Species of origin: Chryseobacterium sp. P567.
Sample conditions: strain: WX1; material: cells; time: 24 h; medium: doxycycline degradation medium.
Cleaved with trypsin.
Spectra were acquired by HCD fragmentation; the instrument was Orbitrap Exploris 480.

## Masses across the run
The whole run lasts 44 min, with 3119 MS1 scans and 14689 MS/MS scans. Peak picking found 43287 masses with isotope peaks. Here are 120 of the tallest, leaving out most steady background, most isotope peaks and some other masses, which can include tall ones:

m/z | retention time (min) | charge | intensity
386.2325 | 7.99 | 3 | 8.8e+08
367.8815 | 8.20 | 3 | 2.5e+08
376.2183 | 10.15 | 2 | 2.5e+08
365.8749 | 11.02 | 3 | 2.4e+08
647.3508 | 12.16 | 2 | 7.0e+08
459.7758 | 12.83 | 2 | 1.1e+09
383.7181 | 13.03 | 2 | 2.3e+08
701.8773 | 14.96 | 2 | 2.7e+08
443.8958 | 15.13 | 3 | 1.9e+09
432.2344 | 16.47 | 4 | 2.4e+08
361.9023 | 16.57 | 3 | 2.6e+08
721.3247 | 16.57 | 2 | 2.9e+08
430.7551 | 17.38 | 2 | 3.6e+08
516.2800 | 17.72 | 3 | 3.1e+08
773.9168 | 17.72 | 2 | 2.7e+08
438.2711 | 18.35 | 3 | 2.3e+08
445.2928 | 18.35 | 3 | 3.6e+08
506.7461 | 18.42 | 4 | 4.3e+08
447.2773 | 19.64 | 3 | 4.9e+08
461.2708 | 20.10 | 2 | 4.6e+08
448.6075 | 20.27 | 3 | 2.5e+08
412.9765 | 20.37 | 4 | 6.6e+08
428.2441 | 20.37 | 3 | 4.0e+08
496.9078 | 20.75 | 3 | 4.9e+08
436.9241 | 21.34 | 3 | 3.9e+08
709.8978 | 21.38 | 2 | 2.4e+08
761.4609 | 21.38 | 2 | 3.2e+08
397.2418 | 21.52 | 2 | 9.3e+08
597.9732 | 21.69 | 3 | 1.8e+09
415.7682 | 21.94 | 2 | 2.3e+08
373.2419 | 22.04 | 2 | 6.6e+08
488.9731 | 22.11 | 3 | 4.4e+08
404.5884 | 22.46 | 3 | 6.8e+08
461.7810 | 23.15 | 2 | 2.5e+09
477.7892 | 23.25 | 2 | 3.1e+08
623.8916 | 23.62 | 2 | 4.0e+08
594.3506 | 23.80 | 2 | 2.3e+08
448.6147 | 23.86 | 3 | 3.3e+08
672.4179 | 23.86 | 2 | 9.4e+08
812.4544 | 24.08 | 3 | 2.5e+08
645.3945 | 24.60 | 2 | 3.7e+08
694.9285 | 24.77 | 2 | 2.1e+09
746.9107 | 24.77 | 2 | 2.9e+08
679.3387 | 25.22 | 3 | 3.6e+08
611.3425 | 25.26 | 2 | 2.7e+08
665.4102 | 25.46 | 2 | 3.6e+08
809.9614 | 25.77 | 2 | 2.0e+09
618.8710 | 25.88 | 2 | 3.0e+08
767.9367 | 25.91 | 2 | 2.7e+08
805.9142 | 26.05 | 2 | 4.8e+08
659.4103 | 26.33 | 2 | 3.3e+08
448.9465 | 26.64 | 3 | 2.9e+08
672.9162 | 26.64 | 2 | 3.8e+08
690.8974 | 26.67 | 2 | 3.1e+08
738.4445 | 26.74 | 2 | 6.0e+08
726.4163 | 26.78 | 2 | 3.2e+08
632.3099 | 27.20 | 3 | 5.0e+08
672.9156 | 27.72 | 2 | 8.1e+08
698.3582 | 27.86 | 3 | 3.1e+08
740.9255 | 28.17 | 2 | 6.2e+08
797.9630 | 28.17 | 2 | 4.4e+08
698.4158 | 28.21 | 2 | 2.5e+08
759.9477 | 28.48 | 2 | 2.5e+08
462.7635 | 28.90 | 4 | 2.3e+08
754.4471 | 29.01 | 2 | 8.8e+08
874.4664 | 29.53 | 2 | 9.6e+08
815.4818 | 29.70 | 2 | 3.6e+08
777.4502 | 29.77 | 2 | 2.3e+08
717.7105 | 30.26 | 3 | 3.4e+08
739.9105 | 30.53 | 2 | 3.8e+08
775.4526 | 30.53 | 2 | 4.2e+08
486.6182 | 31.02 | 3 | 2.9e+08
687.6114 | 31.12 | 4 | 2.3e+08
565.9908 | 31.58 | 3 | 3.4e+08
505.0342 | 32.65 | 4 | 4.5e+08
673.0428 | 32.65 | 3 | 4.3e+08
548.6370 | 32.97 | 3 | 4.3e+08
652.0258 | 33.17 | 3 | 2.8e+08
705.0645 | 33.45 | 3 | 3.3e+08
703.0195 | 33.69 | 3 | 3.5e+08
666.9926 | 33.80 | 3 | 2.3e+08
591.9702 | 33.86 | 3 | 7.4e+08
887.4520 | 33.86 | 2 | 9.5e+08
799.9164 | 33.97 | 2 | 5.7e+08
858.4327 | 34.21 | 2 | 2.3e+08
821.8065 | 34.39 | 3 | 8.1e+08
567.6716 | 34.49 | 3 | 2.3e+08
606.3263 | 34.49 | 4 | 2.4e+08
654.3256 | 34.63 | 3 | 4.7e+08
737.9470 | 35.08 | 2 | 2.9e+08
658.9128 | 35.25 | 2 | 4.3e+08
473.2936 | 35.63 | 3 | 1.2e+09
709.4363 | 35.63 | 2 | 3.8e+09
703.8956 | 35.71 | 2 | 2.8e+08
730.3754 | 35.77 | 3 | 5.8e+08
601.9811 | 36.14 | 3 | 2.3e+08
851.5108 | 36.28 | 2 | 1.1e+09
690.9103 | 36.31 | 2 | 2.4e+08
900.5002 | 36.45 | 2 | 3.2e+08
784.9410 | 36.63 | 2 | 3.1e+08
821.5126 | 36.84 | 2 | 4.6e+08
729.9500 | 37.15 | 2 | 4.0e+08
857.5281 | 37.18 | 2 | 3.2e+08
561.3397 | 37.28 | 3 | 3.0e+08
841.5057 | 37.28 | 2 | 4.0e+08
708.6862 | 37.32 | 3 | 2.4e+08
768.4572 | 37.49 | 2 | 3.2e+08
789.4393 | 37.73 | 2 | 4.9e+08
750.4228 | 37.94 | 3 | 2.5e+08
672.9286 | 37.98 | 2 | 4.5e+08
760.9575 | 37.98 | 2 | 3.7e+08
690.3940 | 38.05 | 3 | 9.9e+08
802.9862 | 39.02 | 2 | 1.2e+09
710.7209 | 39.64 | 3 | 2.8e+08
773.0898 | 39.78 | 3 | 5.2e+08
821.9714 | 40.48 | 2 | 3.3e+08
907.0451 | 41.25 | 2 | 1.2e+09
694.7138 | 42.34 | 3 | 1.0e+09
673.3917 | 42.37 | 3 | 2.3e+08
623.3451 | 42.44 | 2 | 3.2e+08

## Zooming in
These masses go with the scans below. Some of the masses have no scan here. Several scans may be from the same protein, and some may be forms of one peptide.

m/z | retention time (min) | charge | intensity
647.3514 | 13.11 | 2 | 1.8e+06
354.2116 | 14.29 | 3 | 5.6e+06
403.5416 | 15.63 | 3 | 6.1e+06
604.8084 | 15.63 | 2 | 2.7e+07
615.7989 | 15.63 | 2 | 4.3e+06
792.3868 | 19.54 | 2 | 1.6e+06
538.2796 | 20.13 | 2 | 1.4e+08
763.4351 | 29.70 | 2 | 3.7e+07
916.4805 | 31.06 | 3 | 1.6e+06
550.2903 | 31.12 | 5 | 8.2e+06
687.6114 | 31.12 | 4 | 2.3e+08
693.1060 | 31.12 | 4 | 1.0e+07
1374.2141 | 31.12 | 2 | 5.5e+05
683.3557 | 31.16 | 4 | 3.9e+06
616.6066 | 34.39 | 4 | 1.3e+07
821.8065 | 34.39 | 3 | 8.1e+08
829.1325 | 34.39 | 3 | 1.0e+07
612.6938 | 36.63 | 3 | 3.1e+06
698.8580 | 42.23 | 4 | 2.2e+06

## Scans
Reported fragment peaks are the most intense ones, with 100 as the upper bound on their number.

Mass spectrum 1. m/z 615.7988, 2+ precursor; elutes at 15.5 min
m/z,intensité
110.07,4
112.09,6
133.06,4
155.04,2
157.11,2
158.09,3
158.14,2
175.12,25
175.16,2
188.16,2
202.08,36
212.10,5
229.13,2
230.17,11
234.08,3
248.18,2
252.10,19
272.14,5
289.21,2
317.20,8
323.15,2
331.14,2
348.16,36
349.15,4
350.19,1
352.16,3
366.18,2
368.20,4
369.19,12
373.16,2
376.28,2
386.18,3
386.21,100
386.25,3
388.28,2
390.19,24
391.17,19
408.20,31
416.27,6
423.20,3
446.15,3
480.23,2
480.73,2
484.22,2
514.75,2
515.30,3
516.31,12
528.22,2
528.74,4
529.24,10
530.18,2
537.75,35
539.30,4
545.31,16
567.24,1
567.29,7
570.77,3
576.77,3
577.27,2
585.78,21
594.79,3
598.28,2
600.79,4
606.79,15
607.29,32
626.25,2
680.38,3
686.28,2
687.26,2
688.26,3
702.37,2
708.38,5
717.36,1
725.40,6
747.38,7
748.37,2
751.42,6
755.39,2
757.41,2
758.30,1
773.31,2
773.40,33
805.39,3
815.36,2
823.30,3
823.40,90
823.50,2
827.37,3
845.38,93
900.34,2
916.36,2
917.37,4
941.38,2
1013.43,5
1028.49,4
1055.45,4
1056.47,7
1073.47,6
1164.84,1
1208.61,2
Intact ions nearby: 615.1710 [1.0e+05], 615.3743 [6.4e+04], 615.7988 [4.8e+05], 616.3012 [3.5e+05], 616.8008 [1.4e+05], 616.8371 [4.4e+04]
Fragment ions: y3 (386.21) | b5 (845.38) | prec-17^2 (607.29) | y1 (175.12) | b3 (545.31) | prec-18^2 (606.79) | y3-17 (369.19) | intact tag (230.17) | b1 (317.20) | b2 (416.27) | imm. R-17 (112.09) | b4 (708.38) | y2-17 (272.14) | y3-18 (368.20) | b5-18 (827.37) | y1-17 (158.09) | a4 (680.38) | y1-18 (157.11) | a2 (388.28) | a1 (289.21) | y5 (686.28)
Sequence: [TMT6plex]-SVEYDPNR with a sodium ion in place of a proton (+21.982 Da) (unlocalised)
Reliability: 90%

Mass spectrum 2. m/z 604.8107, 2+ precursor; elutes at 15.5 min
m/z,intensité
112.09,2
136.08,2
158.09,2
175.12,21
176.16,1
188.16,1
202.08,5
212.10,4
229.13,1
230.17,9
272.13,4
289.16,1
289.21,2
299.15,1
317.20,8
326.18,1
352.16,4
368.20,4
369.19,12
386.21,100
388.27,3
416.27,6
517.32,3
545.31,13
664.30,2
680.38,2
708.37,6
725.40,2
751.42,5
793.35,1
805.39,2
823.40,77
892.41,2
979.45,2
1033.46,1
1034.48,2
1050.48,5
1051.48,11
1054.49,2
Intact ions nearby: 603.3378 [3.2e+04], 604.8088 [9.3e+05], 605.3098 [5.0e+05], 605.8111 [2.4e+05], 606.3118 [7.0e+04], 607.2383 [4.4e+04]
Against scan 1, the neutral mass is about 21.98 Da lighter. Recurring here: that scan's b1, b2, b3, b4, y1 and y3. Shifted by that mass: scan 1's b5 to 823.40, y5 to 664.30.
Fragment ions: y3 (386.21) | b5 (823.40) | y1 (175.12) | b3 (545.31) | y3-17 (369.19) | intact tag (230.17) | b1 (317.20) | b4 (708.37) | b2 (416.27) | y2-17 (272.13) | y3-18 (368.20) | PN internal (212.10) | a2 (388.27) | a3 (517.32) | a1 (289.21) | y5 (664.30) | a4 (680.38) | b5-18 (805.39) | y1-17 (158.09) | imm. R-17 (112.09) | imm. Y (136.08) | y7 (892.41) | y6 (793.35) | y2 (289.16)
Sequence: [TMT6plex]-SVEYDPNR
Reliability: 99%

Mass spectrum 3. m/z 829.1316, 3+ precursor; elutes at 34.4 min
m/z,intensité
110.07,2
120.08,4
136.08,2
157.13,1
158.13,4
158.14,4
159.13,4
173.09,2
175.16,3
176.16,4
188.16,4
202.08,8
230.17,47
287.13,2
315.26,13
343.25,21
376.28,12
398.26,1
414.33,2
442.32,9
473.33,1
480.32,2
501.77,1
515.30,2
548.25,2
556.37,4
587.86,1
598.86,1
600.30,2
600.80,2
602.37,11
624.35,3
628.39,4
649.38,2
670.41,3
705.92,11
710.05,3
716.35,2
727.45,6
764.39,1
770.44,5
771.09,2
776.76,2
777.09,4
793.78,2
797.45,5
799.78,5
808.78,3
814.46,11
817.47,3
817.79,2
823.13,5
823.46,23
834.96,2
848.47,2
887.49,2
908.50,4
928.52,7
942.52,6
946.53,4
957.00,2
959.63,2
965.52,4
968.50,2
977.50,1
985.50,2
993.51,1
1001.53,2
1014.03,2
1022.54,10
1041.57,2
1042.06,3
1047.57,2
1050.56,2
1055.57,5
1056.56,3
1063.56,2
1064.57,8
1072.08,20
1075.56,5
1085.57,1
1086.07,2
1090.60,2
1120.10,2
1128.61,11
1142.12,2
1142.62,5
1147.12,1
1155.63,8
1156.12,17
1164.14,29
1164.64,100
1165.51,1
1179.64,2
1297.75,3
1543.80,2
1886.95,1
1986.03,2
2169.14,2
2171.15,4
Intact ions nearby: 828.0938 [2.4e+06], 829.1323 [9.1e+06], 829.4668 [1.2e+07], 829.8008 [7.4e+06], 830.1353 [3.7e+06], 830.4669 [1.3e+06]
Fragment ions: no assignments
Sequence: no confident match

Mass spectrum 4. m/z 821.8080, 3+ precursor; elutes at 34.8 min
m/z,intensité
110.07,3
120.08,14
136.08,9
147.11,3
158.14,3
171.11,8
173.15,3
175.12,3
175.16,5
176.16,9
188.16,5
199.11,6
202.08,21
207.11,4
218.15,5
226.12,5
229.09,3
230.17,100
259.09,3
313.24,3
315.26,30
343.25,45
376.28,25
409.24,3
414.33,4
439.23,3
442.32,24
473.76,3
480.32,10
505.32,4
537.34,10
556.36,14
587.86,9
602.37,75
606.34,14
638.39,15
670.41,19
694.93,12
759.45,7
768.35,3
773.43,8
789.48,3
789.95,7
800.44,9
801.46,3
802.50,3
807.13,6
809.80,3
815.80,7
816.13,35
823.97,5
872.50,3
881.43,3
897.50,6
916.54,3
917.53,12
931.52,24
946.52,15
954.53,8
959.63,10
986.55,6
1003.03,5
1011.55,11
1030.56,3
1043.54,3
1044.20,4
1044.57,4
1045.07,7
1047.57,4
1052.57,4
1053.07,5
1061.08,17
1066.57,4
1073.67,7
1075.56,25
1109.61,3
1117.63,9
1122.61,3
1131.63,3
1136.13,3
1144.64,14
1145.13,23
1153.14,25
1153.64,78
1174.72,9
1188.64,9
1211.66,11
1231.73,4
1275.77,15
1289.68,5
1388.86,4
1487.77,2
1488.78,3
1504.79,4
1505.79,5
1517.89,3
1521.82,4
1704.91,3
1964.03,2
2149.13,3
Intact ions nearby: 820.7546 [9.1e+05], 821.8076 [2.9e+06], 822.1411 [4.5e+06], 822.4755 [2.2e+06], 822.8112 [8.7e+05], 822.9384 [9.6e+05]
Fragment ions: intact tag (230.17) | y3 (602.37) | b1 (343.25) | prec-17^3 (816.13) | a1 (315.26) | y1 (376.28) | b7 (1075.56) | b12^2 (931.52) | b2 (442.32) | b4 (670.41) | y14^2 (1061.08) | y7^2 (638.39) | y7 (1275.77) | b6 (946.52) | imm. F (120.08) | b3 (556.36) | y8^2 (694.93) | y13^2 (1011.55) | y5^2 (537.34) | y4^2 (480.32) | y4 (959.63) | b8 (1188.64) | y6^2 (587.86) | y6 (1174.72) | y12^2 (954.53) | b14^2 13C (1045.07) | prec-18^3 (815.80) | y9^2 (759.45) | y5 (1073.67) | y11^2 (897.50) | y14-17^2 13C (1053.07) | y13-17^2 (1003.03) | b11 13C (1505.79) | y10^2 (823.97) | b14^2 (1044.57) | y8 (1388.86) | a2 (414.33) | y2 (505.32) | a7 (1047.57) | b11 (1504.79) | y14-17^2 (1052.57) | EE internal (259.09) | b11-17 13C (1488.78) | y9 (1517.89) | NN internal (229.09) | b11-17 (1487.77)
Sequence: [TMT6plex]-IVNNFEEITTNK[TMT6plex]PEK[TMT6plex]
Reliability: 99%

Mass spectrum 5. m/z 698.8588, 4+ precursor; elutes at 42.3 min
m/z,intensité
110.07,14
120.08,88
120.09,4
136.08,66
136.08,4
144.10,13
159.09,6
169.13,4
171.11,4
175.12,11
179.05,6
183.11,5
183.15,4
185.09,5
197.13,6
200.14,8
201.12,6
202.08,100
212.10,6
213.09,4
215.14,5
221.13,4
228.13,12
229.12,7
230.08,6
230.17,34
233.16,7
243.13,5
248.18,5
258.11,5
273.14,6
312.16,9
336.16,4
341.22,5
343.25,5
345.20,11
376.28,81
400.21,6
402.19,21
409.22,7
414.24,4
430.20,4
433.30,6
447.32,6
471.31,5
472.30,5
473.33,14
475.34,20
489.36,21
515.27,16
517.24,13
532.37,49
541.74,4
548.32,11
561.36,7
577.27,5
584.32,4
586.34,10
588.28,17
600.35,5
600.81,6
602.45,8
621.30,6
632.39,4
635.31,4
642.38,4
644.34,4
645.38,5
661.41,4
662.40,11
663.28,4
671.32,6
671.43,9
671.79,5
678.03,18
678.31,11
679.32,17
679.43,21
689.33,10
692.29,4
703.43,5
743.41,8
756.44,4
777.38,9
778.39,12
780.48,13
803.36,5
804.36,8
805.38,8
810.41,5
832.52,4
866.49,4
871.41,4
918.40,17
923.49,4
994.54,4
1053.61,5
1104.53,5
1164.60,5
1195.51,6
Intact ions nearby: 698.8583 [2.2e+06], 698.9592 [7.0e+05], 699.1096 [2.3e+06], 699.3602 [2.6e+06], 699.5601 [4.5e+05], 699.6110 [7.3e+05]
Fragment ions: imm. F (120.08) | y1 (376.28) | imm. Y (136.08) | y3 (532.37) | intact tag (230.17) | y4 (679.43) | y2 (475.34) | b7 (918.40) | b4 (588.28) | b3 (517.24) | y5 (780.48) | y4-17 (662.40) | b1 (345.20) | b5 (689.33) | b5-18 (671.32) | b9 (1195.51) | y8 (1053.61) | LNL internal (341.22)
Sequence: [TMT6plex]-DGDATNN[Deamidated]YNFGLNLSSVTFGVK[TMT6plex]
Reliability: 60%
Not ruled out: [TMT6plex]-DGDATN[Deamidated]NYNFGLNLSSVTFGVK[TMT6plex] (35%)
The site of the modification is ambiguous.

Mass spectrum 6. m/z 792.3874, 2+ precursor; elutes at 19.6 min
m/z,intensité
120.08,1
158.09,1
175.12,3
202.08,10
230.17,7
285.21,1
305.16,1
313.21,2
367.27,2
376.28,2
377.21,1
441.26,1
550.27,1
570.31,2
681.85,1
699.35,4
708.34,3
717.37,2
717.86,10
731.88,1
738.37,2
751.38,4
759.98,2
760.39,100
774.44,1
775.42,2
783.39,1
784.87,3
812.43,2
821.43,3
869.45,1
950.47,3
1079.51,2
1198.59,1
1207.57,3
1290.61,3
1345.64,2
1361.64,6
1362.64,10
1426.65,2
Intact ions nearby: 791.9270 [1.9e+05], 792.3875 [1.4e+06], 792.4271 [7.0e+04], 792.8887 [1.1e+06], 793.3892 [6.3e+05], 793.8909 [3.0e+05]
Fragment ions: prec-64^2 (760.39) | intact tag (230.17) | b4-64 (699.35) | y12 (1207.57) | y1 (175.12) | y9 (821.43) | y8 (708.34) | y10 (950.47) | y11 (1079.51) | b5-64 (812.43) | b3-64 (570.31) | b6-64 (869.45) | y1-17 (158.09) | b2-64 (441.26) | b11-64 (1198.59) | imm. F (120.08) | y6 (550.27) | y2-17 (305.16) | b1 (377.21) | prec-18^2 (783.39)
Sequence: [TMT6plex]-M[Oxidation]QEEIGTGGGGFR
Reliability: 90%

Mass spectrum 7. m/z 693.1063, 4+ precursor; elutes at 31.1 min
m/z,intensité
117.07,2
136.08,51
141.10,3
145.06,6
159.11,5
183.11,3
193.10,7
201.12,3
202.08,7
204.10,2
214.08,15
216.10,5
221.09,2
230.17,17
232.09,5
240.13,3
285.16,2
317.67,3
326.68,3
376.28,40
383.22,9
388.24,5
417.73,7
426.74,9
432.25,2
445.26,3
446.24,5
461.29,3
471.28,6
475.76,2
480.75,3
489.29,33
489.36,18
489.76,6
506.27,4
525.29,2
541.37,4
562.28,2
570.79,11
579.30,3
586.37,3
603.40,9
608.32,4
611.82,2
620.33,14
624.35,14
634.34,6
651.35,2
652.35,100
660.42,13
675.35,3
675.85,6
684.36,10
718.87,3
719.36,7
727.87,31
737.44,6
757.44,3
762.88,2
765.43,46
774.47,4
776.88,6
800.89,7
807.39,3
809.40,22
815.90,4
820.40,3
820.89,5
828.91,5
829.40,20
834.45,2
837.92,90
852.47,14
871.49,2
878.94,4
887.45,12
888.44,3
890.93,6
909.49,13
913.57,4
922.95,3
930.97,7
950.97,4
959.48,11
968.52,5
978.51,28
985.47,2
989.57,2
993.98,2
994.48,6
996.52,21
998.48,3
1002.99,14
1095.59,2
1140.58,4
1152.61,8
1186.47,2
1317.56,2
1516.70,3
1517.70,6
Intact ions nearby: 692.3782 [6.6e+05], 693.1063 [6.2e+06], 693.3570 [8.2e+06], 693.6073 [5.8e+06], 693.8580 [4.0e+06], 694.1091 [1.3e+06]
Fragment ions: b4 (652.35) | y13^2 (837.92) | imm. Y (136.08) | b5 (765.43) | y1 (376.28) | b3 (489.29) | y11^2 (727.87) | b8-18 (978.51) | y12^2 (809.40) | b8 (996.52) | y13-17^2 (829.40) | y2 (489.36) | intact tag (230.17) | SGS-18 internal (214.08) | y17^2 (1002.99) | a4 (624.35) | b6 (852.47) | y9^2 (620.33) | b7 (909.49) | y4 (660.42) | y14^2 (887.45) | y8^2 (570.79) | y16^2 (959.48) | y10^2 (684.36) | y3 (603.40) | b10 (1152.61) | GY-28 internal (193.10) | y15^2 (930.97) | y12-17^2 (800.89) | y11-17^2 (719.36) | b3-18 (471.28) | y17-17^2 (994.48) | SG internal (145.06) | y10-17^2 (675.85) | a5 (737.44) | b4-18 (634.34) | SQ internal (216.10) | b2 (388.24) | y13-18^2 (828.91) | SGS internal (232.09) | a8 (968.52) | y5 (774.47) | y16-17^2 (950.97) | y14-17^2 (878.94) | y8 (1140.58) | LS-18 internal (183.11) | LS internal (201.12) | y10-18^2 (675.35) | y11-18^2 (718.87) | a3 (461.29) | y5-17 (757.44) | y3-17 (586.37) | y8-17^2 (562.28) | y17-18^2 (993.98) | b6-18 (834.45) | b9 (1095.59) | y9-17^2 (611.82) | SG-28 internal (117.07) | GY internal (221.09) | y6-17 (871.49) | GNL internal (285.16)
Sequence: [TMT6plex]-GTTYLSGSVGYSQVETNNGNLK[TMT6plex] and a sodium ion in place of a proton (+21.982 Da), position not fixed by the fragments
Reliability: 90%

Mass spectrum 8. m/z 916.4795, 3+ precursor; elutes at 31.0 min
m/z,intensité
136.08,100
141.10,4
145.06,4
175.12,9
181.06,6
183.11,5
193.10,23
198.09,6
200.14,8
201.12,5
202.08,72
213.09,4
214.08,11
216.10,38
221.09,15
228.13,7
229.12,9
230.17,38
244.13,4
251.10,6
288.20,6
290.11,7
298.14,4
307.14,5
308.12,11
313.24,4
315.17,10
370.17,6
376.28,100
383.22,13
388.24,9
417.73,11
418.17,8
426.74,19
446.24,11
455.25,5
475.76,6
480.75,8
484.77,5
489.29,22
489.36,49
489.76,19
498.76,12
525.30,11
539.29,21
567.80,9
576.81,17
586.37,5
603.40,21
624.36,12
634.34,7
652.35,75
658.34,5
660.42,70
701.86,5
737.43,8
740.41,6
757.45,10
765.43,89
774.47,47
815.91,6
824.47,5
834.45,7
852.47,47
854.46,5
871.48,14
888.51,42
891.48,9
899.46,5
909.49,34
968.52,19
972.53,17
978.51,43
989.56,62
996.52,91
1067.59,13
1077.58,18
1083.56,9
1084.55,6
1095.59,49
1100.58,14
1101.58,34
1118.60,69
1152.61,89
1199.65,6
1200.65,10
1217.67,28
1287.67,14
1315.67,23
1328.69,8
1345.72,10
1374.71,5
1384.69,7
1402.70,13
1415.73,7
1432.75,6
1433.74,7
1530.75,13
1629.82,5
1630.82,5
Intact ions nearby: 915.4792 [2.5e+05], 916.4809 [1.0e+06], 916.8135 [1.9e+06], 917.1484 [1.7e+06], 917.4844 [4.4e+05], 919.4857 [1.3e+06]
Relative to scan 7, this peptide measures about 21.98 Da lighter. The peaks in common include scan 7's b8, b9, b10, y1, y2, y3, y4 and y5. Shifted by that mass: that scan's y8 to 1118.60.
Fragment ions: imm. Y (136.08) | y1 (376.28) | b8 (996.52) | b10 (1152.61) | b5 (765.43) | b4 (652.35) | y4 (660.42) | y8 (1118.60) | y7 (989.56) | y2 (489.36) | b9 (1095.59) | y5 (774.47) | b6 (852.47) | b8-18 (978.51) | y6 (888.51) | intact tag (230.17) | SQ internal (216.10) | y8-17 (1101.58) | b7 (909.49) | y9 (1217.67) | GY-28 internal (193.10) | b11 (1315.67) | b3 (489.29) | y3 (603.40) | a8 (968.52) | b9-18 (1077.58) | y7-17 (972.53) | GY internal (221.09) | a11 (1287.67) | y8-18 (1100.58) | y6-17 (871.48) | a9 (1067.59) | b12 (1402.70) | b13 (1530.75) | a4 (624.36) | GYS internal (308.12) | SQV internal (315.17) | y5-17 (757.45) | y9-17 (1200.65) | y10 (1345.72) | b7-18 (891.48) | VE internal (229.12) | b2 (388.24) | QV-28 internal (200.14) | y10-17 (1328.69) | QV internal (228.13) | b6-18 (834.45) | b12-18 (1384.69) | y11 13C (1433.74) | GYS-18 internal (290.11) | y11-17 (1415.73) | b4-18 (634.34) | y11 (1432.75) | SQ-18 internal (198.09) | YS internal (251.10) | y9-18 (1199.65) | LS-18 internal (183.11) | LS internal (201.12) | b14 13C (1630.82) | a6 (824.47) | y3-17 (586.37) | a12 (1374.71) | b14 (1629.82) | GSV internal (244.13) | SG internal (145.06)
Sequence: [TMT6plex]-GTTYLSGSVGYSQVETNNGNLK[TMT6plex]
Reliability: 99%

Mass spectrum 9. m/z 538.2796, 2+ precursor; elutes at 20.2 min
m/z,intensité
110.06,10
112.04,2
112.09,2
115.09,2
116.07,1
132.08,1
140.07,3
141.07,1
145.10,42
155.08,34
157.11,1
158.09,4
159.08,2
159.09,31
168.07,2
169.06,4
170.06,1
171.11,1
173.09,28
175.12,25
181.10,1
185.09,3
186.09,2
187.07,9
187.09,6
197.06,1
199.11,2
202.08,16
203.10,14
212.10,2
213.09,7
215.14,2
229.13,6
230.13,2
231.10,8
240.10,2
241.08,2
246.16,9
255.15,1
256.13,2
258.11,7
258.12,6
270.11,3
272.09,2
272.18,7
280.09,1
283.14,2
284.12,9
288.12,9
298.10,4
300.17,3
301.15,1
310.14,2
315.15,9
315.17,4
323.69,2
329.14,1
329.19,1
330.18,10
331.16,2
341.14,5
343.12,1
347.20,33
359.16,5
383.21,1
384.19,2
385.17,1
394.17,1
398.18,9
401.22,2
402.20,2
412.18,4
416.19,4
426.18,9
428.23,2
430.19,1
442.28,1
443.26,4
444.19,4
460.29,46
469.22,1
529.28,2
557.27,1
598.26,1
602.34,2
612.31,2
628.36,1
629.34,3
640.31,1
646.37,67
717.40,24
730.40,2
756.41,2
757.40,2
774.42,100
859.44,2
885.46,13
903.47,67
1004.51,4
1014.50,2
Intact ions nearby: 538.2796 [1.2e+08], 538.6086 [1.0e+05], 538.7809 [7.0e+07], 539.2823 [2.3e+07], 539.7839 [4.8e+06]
Fragment ions: y7 (774.42) | y5 (646.37) | y8 (903.47) | y4 (460.29) | a2 (145.10) | b2-18 (155.08) | y3 (347.20) | imm. W (159.09) | b2 (173.09) | y1 (175.12) | y6 (717.40) | TE-28 internal (203.10) | y8-18 (885.46) | y3-17 (330.18) | y2 (246.16) | GAW internal (315.15) | TEG internal (288.12) | b3-18 (284.12) | EG internal (187.07) | TE internal (231.10) | TE-18 internal (213.09) | WI-28 internal (272.18) | EGA internal (258.11) | y2-17 (229.13) | AW internal (258.12) | b4-18 (341.14) | b4 (359.16) | y1-17 (158.09) | y4-17 (443.26) | b5-18 (412.18) | EGAW internal (444.19) | y9 (1004.51) | y5-17^2 (315.17) | EG-18 internal (169.06) | TEG-18 internal (270.11) | y5-17 (629.34) | WI internal (300.17) | prec-18^2 (529.28) | GAWI internal (428.23) | EGA-18 internal (240.10) | y5^2 (323.69) | y7-18 (756.41) | WIT internal (401.22) | imm. R-17 (112.09) | a4 (331.16) | AW-28 internal (230.13) | EG-28 internal (159.08) | y7-17 (757.40) | IT internal (215.14) | a5 (402.20) | y4-18 (442.28) | y5-18 (628.36) | b6-18 (598.26) | WIT-18 internal (383.21) | y3-18 (329.19) | y1-18 (157.11) | b5 (430.19)
Sequence: ATEGAWITAR
Reliability: 99%

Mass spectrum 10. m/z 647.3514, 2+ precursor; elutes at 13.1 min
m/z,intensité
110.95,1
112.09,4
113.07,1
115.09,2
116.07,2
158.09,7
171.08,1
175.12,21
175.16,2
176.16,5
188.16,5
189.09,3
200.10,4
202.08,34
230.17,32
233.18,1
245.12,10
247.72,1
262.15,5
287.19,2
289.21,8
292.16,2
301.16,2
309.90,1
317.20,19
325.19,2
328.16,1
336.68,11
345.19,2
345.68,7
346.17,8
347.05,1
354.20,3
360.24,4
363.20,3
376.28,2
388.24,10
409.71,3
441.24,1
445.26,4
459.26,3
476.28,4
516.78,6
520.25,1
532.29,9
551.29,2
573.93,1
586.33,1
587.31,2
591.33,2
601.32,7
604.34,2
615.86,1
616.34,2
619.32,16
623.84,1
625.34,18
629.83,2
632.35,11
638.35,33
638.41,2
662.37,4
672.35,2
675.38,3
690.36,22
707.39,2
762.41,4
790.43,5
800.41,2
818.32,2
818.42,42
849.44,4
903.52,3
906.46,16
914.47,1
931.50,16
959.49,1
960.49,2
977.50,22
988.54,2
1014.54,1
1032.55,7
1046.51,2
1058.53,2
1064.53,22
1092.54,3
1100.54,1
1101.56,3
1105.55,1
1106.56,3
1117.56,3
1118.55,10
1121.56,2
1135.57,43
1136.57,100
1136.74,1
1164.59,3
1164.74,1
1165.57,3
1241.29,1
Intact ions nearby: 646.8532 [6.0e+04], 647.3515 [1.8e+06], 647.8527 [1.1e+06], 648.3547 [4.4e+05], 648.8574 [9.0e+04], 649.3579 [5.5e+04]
Fragment ions: b7 (818.42) | prec-18^2 (638.35) | intact tag (230.17) | y10 (977.50) | b6 (690.36) | y1 (175.12) | b1 (317.20) | b8 (931.50) | y9 (906.46) | b5 (619.32) | b2 (388.24) | y2-17 (245.12) | b4 (532.29) | y3-17 (346.17) | a1 (289.21) | y1-17 (158.09) | b5-18 (601.32) | b9 (1032.55) | a7 (790.43) | y2 (262.15) | y7 (762.41) | y8 (849.44) | a2 (360.24) | y4 (476.28) | AQ internal (200.10) | a6 (662.37) | b3 (445.26) | imm. R-17 (112.09) | TS internal (189.09) | y3 (363.20) | y4-17 (459.26) | y6 (675.38) | b10-18 (1101.56) | a5 (591.33) | b6-18 (672.35) | y5-17 (587.31) | y5 (604.34) | b7-18 (800.41) | y10-18 (959.49) | b9-18 (1014.54) | b8-17 (914.47) | TS-18 internal (171.08) | y5-18 (586.33)
Sequence: [TMT6plex]-SAGSSAQLTSR
Reliability: 99%

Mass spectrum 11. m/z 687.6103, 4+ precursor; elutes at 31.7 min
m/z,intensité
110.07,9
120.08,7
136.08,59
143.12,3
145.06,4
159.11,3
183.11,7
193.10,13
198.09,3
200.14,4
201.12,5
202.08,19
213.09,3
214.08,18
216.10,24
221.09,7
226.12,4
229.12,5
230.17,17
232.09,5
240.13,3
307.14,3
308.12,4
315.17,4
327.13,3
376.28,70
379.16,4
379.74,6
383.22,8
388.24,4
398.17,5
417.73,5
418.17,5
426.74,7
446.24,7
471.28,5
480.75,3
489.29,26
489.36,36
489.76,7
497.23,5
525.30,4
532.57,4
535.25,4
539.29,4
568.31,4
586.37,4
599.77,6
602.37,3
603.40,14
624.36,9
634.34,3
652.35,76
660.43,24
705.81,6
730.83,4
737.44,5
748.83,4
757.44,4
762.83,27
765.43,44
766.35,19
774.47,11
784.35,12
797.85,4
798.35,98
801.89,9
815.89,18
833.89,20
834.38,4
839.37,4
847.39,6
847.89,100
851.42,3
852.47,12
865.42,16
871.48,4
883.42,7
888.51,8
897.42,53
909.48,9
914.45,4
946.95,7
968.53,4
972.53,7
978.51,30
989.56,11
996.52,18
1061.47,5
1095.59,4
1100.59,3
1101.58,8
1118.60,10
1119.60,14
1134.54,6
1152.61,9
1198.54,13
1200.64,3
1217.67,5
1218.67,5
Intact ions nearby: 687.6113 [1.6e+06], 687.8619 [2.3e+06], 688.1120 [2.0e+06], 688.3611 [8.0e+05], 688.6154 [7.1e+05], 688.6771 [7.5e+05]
The same neutral mass as scan 8, in a different charge state. The peaks in common include that scan's y2, y3, y4, y5, y6, y7, y8 and y9.
Fragment ions: b4 (652.35) | y1 (376.28) | imm. Y (136.08) | b5 (765.43) | y2 (489.36) | b8-18 (978.51) | b3 (489.29) | y4 (660.43) | SQ internal (216.10) | b8 (996.52) | SGS-18 internal (214.08) | intact tag (230.17) | y8 13C (1119.60) | y3 (603.40) | GY-28 internal (193.10) | b6 (852.47) | y7 (989.56) | y5 (774.47) | y8 (1118.60) | b10 (1152.61) | b7 (909.48) | a4 (624.36) | y6 (888.51) | y8-17 (1101.58) | y7-17 (972.53) | GY internal (221.09) | LS-18 internal (183.11) | b3-18 (471.28) | a5 (737.44) | VE internal (229.12) | y9 13C (1218.67) | y9 (1217.67) | SGS internal (232.09) | LS internal (201.12) | SQV internal (315.17) | b9 (1095.59) | b2 (388.24) | a8 (968.53) | y6-17 (871.48) | y5-17 (757.44) | y3-17 (586.37) | GYS internal (308.12) | YSQ internal (379.16) | SG internal (145.06) | b4-18 (634.34) | y8-18 (1100.59) | SQ-18 internal (198.09) | y9-17 (1200.64)
Sequence: [TMT6plex]-GTTYLSGSVGYSQVETNNGNLK[TMT6plex]
Reliability: 99%

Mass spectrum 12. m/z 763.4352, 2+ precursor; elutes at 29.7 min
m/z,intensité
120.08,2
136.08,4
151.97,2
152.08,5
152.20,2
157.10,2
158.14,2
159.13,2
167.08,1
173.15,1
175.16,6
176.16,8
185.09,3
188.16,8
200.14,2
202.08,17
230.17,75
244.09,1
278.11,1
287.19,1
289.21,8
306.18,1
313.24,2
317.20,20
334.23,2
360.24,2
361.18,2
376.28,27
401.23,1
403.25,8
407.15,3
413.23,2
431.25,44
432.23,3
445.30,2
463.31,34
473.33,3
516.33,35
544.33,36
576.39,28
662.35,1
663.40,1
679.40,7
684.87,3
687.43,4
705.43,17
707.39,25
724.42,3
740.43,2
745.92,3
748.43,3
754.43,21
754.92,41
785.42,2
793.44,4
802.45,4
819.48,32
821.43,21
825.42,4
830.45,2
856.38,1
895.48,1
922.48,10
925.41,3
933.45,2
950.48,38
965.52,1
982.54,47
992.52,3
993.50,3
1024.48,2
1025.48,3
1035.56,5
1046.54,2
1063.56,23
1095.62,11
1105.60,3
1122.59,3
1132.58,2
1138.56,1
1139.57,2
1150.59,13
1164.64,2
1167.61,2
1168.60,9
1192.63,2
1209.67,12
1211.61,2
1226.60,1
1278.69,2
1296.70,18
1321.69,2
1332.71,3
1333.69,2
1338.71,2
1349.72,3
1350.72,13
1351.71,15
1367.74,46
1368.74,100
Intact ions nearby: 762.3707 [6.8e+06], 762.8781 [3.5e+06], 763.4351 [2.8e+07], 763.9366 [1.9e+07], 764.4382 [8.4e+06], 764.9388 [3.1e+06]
Fragment ions: intact tag (230.17) | y6 (982.54) | b2 (431.25) | prec-17^2 (754.92) | b6 (950.48) | b3 (544.33) | a3 (516.33) | y2 (463.31) | y5 (819.48) | y3 (576.39) | y1 (376.28) | b4 (707.39) | b7 (1063.56) | prec-18^2 (754.43) | b5 (821.43) | b1 (317.20) | y4 (705.43) | b8 (1150.59) | y8 (1209.67) | y7 (1095.62) | a6 (922.48) | a1 (289.21) | a2 (403.25) | a4 (679.40) | a7 (1035.56) | y5-17 (802.45) | imm. Y (136.08) | y4-18 (687.43) | a5 (793.44) | YNE internal (407.15) | a8 (1122.59) | b2-18 (413.23) | b6-17 (933.45) | y8-17 (1192.63) | y2-18 (445.30) | b8-18 (1132.58) | b7-17 (1046.54) | y5-18^2 (401.23) | NE internal (244.09) | YN internal (278.11) | y6-17 (965.52)
Sequence: [TMT6plex]-SNIYNELSK[TMT6plex]
Reliability: 99%

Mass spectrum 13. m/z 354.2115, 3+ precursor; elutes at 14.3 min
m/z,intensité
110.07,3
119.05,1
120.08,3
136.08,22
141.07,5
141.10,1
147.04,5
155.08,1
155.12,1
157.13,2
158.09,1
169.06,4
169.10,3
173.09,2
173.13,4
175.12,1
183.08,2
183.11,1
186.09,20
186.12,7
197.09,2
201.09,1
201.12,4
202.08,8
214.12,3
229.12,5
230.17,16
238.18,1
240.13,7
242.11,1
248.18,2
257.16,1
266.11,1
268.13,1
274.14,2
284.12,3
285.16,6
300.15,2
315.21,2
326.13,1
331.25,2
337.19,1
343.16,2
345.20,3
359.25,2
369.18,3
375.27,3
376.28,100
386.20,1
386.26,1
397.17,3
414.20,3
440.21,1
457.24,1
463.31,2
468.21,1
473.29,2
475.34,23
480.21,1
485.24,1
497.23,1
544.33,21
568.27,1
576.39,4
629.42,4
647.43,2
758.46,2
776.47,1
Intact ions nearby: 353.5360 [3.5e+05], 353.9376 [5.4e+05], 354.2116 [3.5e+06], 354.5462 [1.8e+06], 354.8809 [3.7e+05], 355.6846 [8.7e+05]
Fragment ions: y1 (376.28) | y2 (475.34) | b2 (186.09) | intact tag (230.17) | NV-28 internal (186.12) | b3 (285.16) | VE internal (229.12) | TV internal (201.12) | y4-18 (629.42) | TV-28 internal (173.13) | b2-17 (169.06) | y3 (576.39) | NV internal (214.12) | b4 (414.20) | b4-17 (397.17) | y4 (647.43) | AT internal (173.09) | y1-17 (359.25) | y5-18 (758.46) | NVE internal (343.16) | VEA internal (300.15) | EA-18 internal (183.08) | y4-18^2 (315.21) | b5 (485.24) | AT-18 internal (155.08) | b3-17 (268.13) | a2 (158.09) | y2^2 (238.18) | a4 (386.20) | y5 (776.47) | TV-18 internal (183.11) | EA internal (201.09) | a3 (257.16) | b6-18 (568.27) | a5 (457.24) | b5-17 (468.21)
Sequence: ANVEATVK[TMT6plex]
Reliability: 99%

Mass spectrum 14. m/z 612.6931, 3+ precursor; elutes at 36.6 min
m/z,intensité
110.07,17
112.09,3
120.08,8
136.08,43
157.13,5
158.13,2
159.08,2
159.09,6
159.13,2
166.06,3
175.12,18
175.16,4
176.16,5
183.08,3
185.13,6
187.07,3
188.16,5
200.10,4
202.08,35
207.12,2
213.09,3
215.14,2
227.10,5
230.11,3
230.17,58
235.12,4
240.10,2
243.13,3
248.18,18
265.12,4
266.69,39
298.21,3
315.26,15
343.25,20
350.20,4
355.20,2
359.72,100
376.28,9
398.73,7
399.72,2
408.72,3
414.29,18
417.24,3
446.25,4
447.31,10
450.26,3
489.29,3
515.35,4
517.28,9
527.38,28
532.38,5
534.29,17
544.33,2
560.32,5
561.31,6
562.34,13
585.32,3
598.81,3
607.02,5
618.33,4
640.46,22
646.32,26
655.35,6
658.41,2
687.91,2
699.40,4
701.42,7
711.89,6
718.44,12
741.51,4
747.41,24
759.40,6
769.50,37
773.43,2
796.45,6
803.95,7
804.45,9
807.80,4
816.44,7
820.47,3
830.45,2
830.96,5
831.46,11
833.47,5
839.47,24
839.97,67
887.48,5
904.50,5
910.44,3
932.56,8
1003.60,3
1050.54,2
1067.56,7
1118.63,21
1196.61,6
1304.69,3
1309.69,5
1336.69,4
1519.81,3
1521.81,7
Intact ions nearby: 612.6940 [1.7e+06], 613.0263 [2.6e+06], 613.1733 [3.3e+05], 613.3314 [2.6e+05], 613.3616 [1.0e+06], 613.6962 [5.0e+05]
Fragment ions: y4^2 (359.72) | intact tag (230.17) | imm. Y (136.08) | y2^2 (266.69) | b5 (769.50) | b3 (527.38) | y11^2 (747.41) | b4 (640.46) | b8 (1118.63) | b1 (343.25) | b2 (414.29) | y1 (175.12) | y7^2 (534.29) | a1 (315.26) | y4 (718.44) | b6 (932.56) | y5-17 (816.44) | y4-17 (701.42) | y7 (1067.56) | y10^2 (711.89) | AL internal (185.13) | y9^2 (655.35) | y8 (1196.61) | y6 (904.50) | y5 (833.47) | prec-17^3 (607.02) | y9 (1309.69) | y6-17 (887.48) | AL-28 internal (157.13) | y2 (532.38) | a5 (741.51) | y2-17 (515.35) | b7 (1003.60) | LE internal (243.13) | imm. R-17 (112.09) | y5^2 (417.24) | y8^2 (598.81) | b10 (1304.69) | AD internal (187.07) | y5-17^2 (408.72) | ALL internal (298.21) | y7-17 (1050.54) | GEK[TMT6plex] internal (544.33) | AD-28 internal (159.08) | LE-28 internal (215.14)
Sequence: [TMT6plex]-IALLEYADGEK[TMT6plex]R
Reliability: 99%

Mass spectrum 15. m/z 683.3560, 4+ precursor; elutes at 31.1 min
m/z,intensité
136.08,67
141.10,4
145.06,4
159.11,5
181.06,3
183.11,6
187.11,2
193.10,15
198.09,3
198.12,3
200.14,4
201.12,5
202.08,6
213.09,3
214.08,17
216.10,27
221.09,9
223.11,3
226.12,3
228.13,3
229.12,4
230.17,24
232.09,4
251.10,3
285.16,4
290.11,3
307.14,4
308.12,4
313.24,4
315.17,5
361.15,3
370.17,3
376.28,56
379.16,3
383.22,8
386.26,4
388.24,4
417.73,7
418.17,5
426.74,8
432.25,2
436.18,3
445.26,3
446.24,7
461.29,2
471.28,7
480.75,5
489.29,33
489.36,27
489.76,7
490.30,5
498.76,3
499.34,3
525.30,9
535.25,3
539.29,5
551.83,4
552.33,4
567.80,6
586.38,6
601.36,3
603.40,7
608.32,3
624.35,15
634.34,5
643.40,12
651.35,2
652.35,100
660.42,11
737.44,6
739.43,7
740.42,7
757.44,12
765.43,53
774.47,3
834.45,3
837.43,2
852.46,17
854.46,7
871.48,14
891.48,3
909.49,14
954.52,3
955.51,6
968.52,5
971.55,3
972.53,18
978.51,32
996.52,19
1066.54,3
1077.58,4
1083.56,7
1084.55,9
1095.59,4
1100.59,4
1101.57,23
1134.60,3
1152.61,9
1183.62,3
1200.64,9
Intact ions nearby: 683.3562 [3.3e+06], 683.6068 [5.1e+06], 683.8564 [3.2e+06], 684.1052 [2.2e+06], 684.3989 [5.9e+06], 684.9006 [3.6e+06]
Fragment ions: b4 (652.35) | imm. Y (136.08) | y1 (376.28) | b5 (765.43) | b3 (489.29) | b8-18 (978.51) | y2 (489.36) | SQ internal (216.10) | intact tag (230.17) | y8 (1101.57) | b8 (996.52) | y7 (972.53) | SGS-18 internal (214.08) | b6 (852.46) | GY-28 internal (193.10) | a4 (624.35) | b7 (909.49) | y6 (871.48) | y4-17 (643.40) | y5 (757.44) | y4 (660.42) | b10 (1152.61) | GY internal (221.09) | y8-17 (1084.55) | y9 (1200.64) | y3 (603.40) | y5-17 (740.42) | y8-18 (1083.56) | y6-17 (854.46) | b3-18 (471.28) | a5 (737.44) | y3-17 (586.38) | LS-18 internal (183.11) | y7-17 (955.51) | SV-28 internal (159.11) | b4-18 (634.34) | a8 (968.52) | SQV internal (315.17) | LS internal (201.12) | GYS internal (308.12) | VE internal (229.12) | b2 (388.24) | b9 (1095.59) | SGS internal (232.09) | SG internal (145.06) | QV-28 internal (200.14) | b9-18 (1077.58) | GNL internal (285.16) | SQ-18 internal (198.09) | b10-18 (1134.60) | b6-18 (834.45) | b7-18 (891.48) | YSQ-18 internal (361.15) | YS internal (251.10) | QV internal (228.13) | GYS-18 internal (290.11) | YSQ internal (379.16) | GYSQ internal (436.18) | y7-18 (954.52) | YS-28 internal (223.11) | y9-17 (1183.62) | a3 (461.29) | SV internal (187.11)
Sequence: [TMT6plex]-GTTYLSGSVGYSQVETNN[Ammonia-loss]GNLK[TMT6plex]
Reliability: 50%
Not ruled out: [TMT6plex]-GTTYLSGSVGYSQVETN[Ammonia-loss]NGNLK[TMT6plex] (25%); another sequence or form (25%)
The site of the modification is ambiguous.

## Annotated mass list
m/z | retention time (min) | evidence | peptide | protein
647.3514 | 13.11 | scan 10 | [TMT6plex]-SAGSSAQLTSR | rplB
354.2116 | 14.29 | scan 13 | ANVEATVK[TMT6plex] | rplB
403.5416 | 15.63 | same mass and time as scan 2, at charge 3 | [TMT6plex]-SVEYDPNR | rplB
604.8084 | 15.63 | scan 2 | [TMT6plex]-SVEYDPNR | rplB
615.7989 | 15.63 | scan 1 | [TMT6plex]-SVEYDPNR, carrying a sodium ion in place of a proton (+21.982 Da) at an undetermined site | rplB
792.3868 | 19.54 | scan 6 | [TMT6plex]-M[Oxidation]QEEIGTGGGGFR | DUF4872 domain-containing protein (A0A411DNZ3)
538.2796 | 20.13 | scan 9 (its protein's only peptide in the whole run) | ATEGAWITAR | rplP (rests on one peptide)
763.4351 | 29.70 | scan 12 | [TMT6plex]-SNIYNELSK[TMT6plex] | DUF4872 domain-containing protein (A0A411DNZ3)
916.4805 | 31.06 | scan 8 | [TMT6plex]-GTTYLSGSVGYSQVETNNGNLK[TMT6plex] | Porin family protein (A0A411DI92)
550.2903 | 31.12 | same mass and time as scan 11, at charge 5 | [TMT6plex]-GTTYLSGSVGYSQVETNNGNLK[TMT6plex] | Porin family protein (A0A411DI92)
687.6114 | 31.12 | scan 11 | [TMT6plex]-GTTYLSGSVGYSQVETNNGNLK[TMT6plex] | Porin family protein (A0A411DI92)
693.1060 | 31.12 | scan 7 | [TMT6plex]-GTTYLSGSVGYSQVETNNGNLK[TMT6plex] with a sodium ion in place of a proton (+21.982 Da) (unlocalised) | Porin family protein (A0A411DI92)
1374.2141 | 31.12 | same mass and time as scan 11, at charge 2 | [TMT6plex]-GTTYLSGSVGYSQVETNNGNLK[TMT6plex] | Porin family protein (A0A411DI92)
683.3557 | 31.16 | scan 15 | [TMT6plex]-GTTYLSGSVGYSQVETNN[Ammonia-loss]GNLK[TMT6plex] (only a guess) | Porin family protein (A0A411DI92), if the peptide is right
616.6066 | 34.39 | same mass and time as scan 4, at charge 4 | [TMT6plex]-IVNNFEEITTNK[TMT6plex]PEK[TMT6plex] | rplB
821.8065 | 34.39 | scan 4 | [TMT6plex]-IVNNFEEITTNK[TMT6plex]PEK[TMT6plex] | rplB
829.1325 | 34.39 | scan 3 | unassigned | -
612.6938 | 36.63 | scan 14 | [TMT6plex]-IALLEYADGEK[TMT6plex]R | rplB
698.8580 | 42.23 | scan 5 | [TMT6plex]-DGDATNN[Deamidated]YNFGLNLSSVTFGVK[TMT6plex] (site uncertain) | Porin family protein (A0A411DI92)

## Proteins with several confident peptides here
- Scans 1, 2, 4, 10, 13 and 14: 5 peptides of Large ribosomal subunit protein uL2 (rplB, A0A1Z3W7B8, Chryseobacterium indologenes). These scans cover residues 17-31, 72-87, 91-102 and 157-167 of its 273 residues.
- Scans 5, 7, 8 and 11: 2 peptides of Porin family protein (EU348_02495, A0A411DI92, Chryseobacterium indologenes). These scans cover residues 23-44 and 192-213 of its 218 residues. Scan 15 may belong here too.
- Scans 6 and 12: 2 peptides of DUF4872 domain-containing protein (EU348_12835, A0A411DNZ3, Chryseobacterium indologenes). These scans cover residues 240-252 and 303-311 of its 331 residues.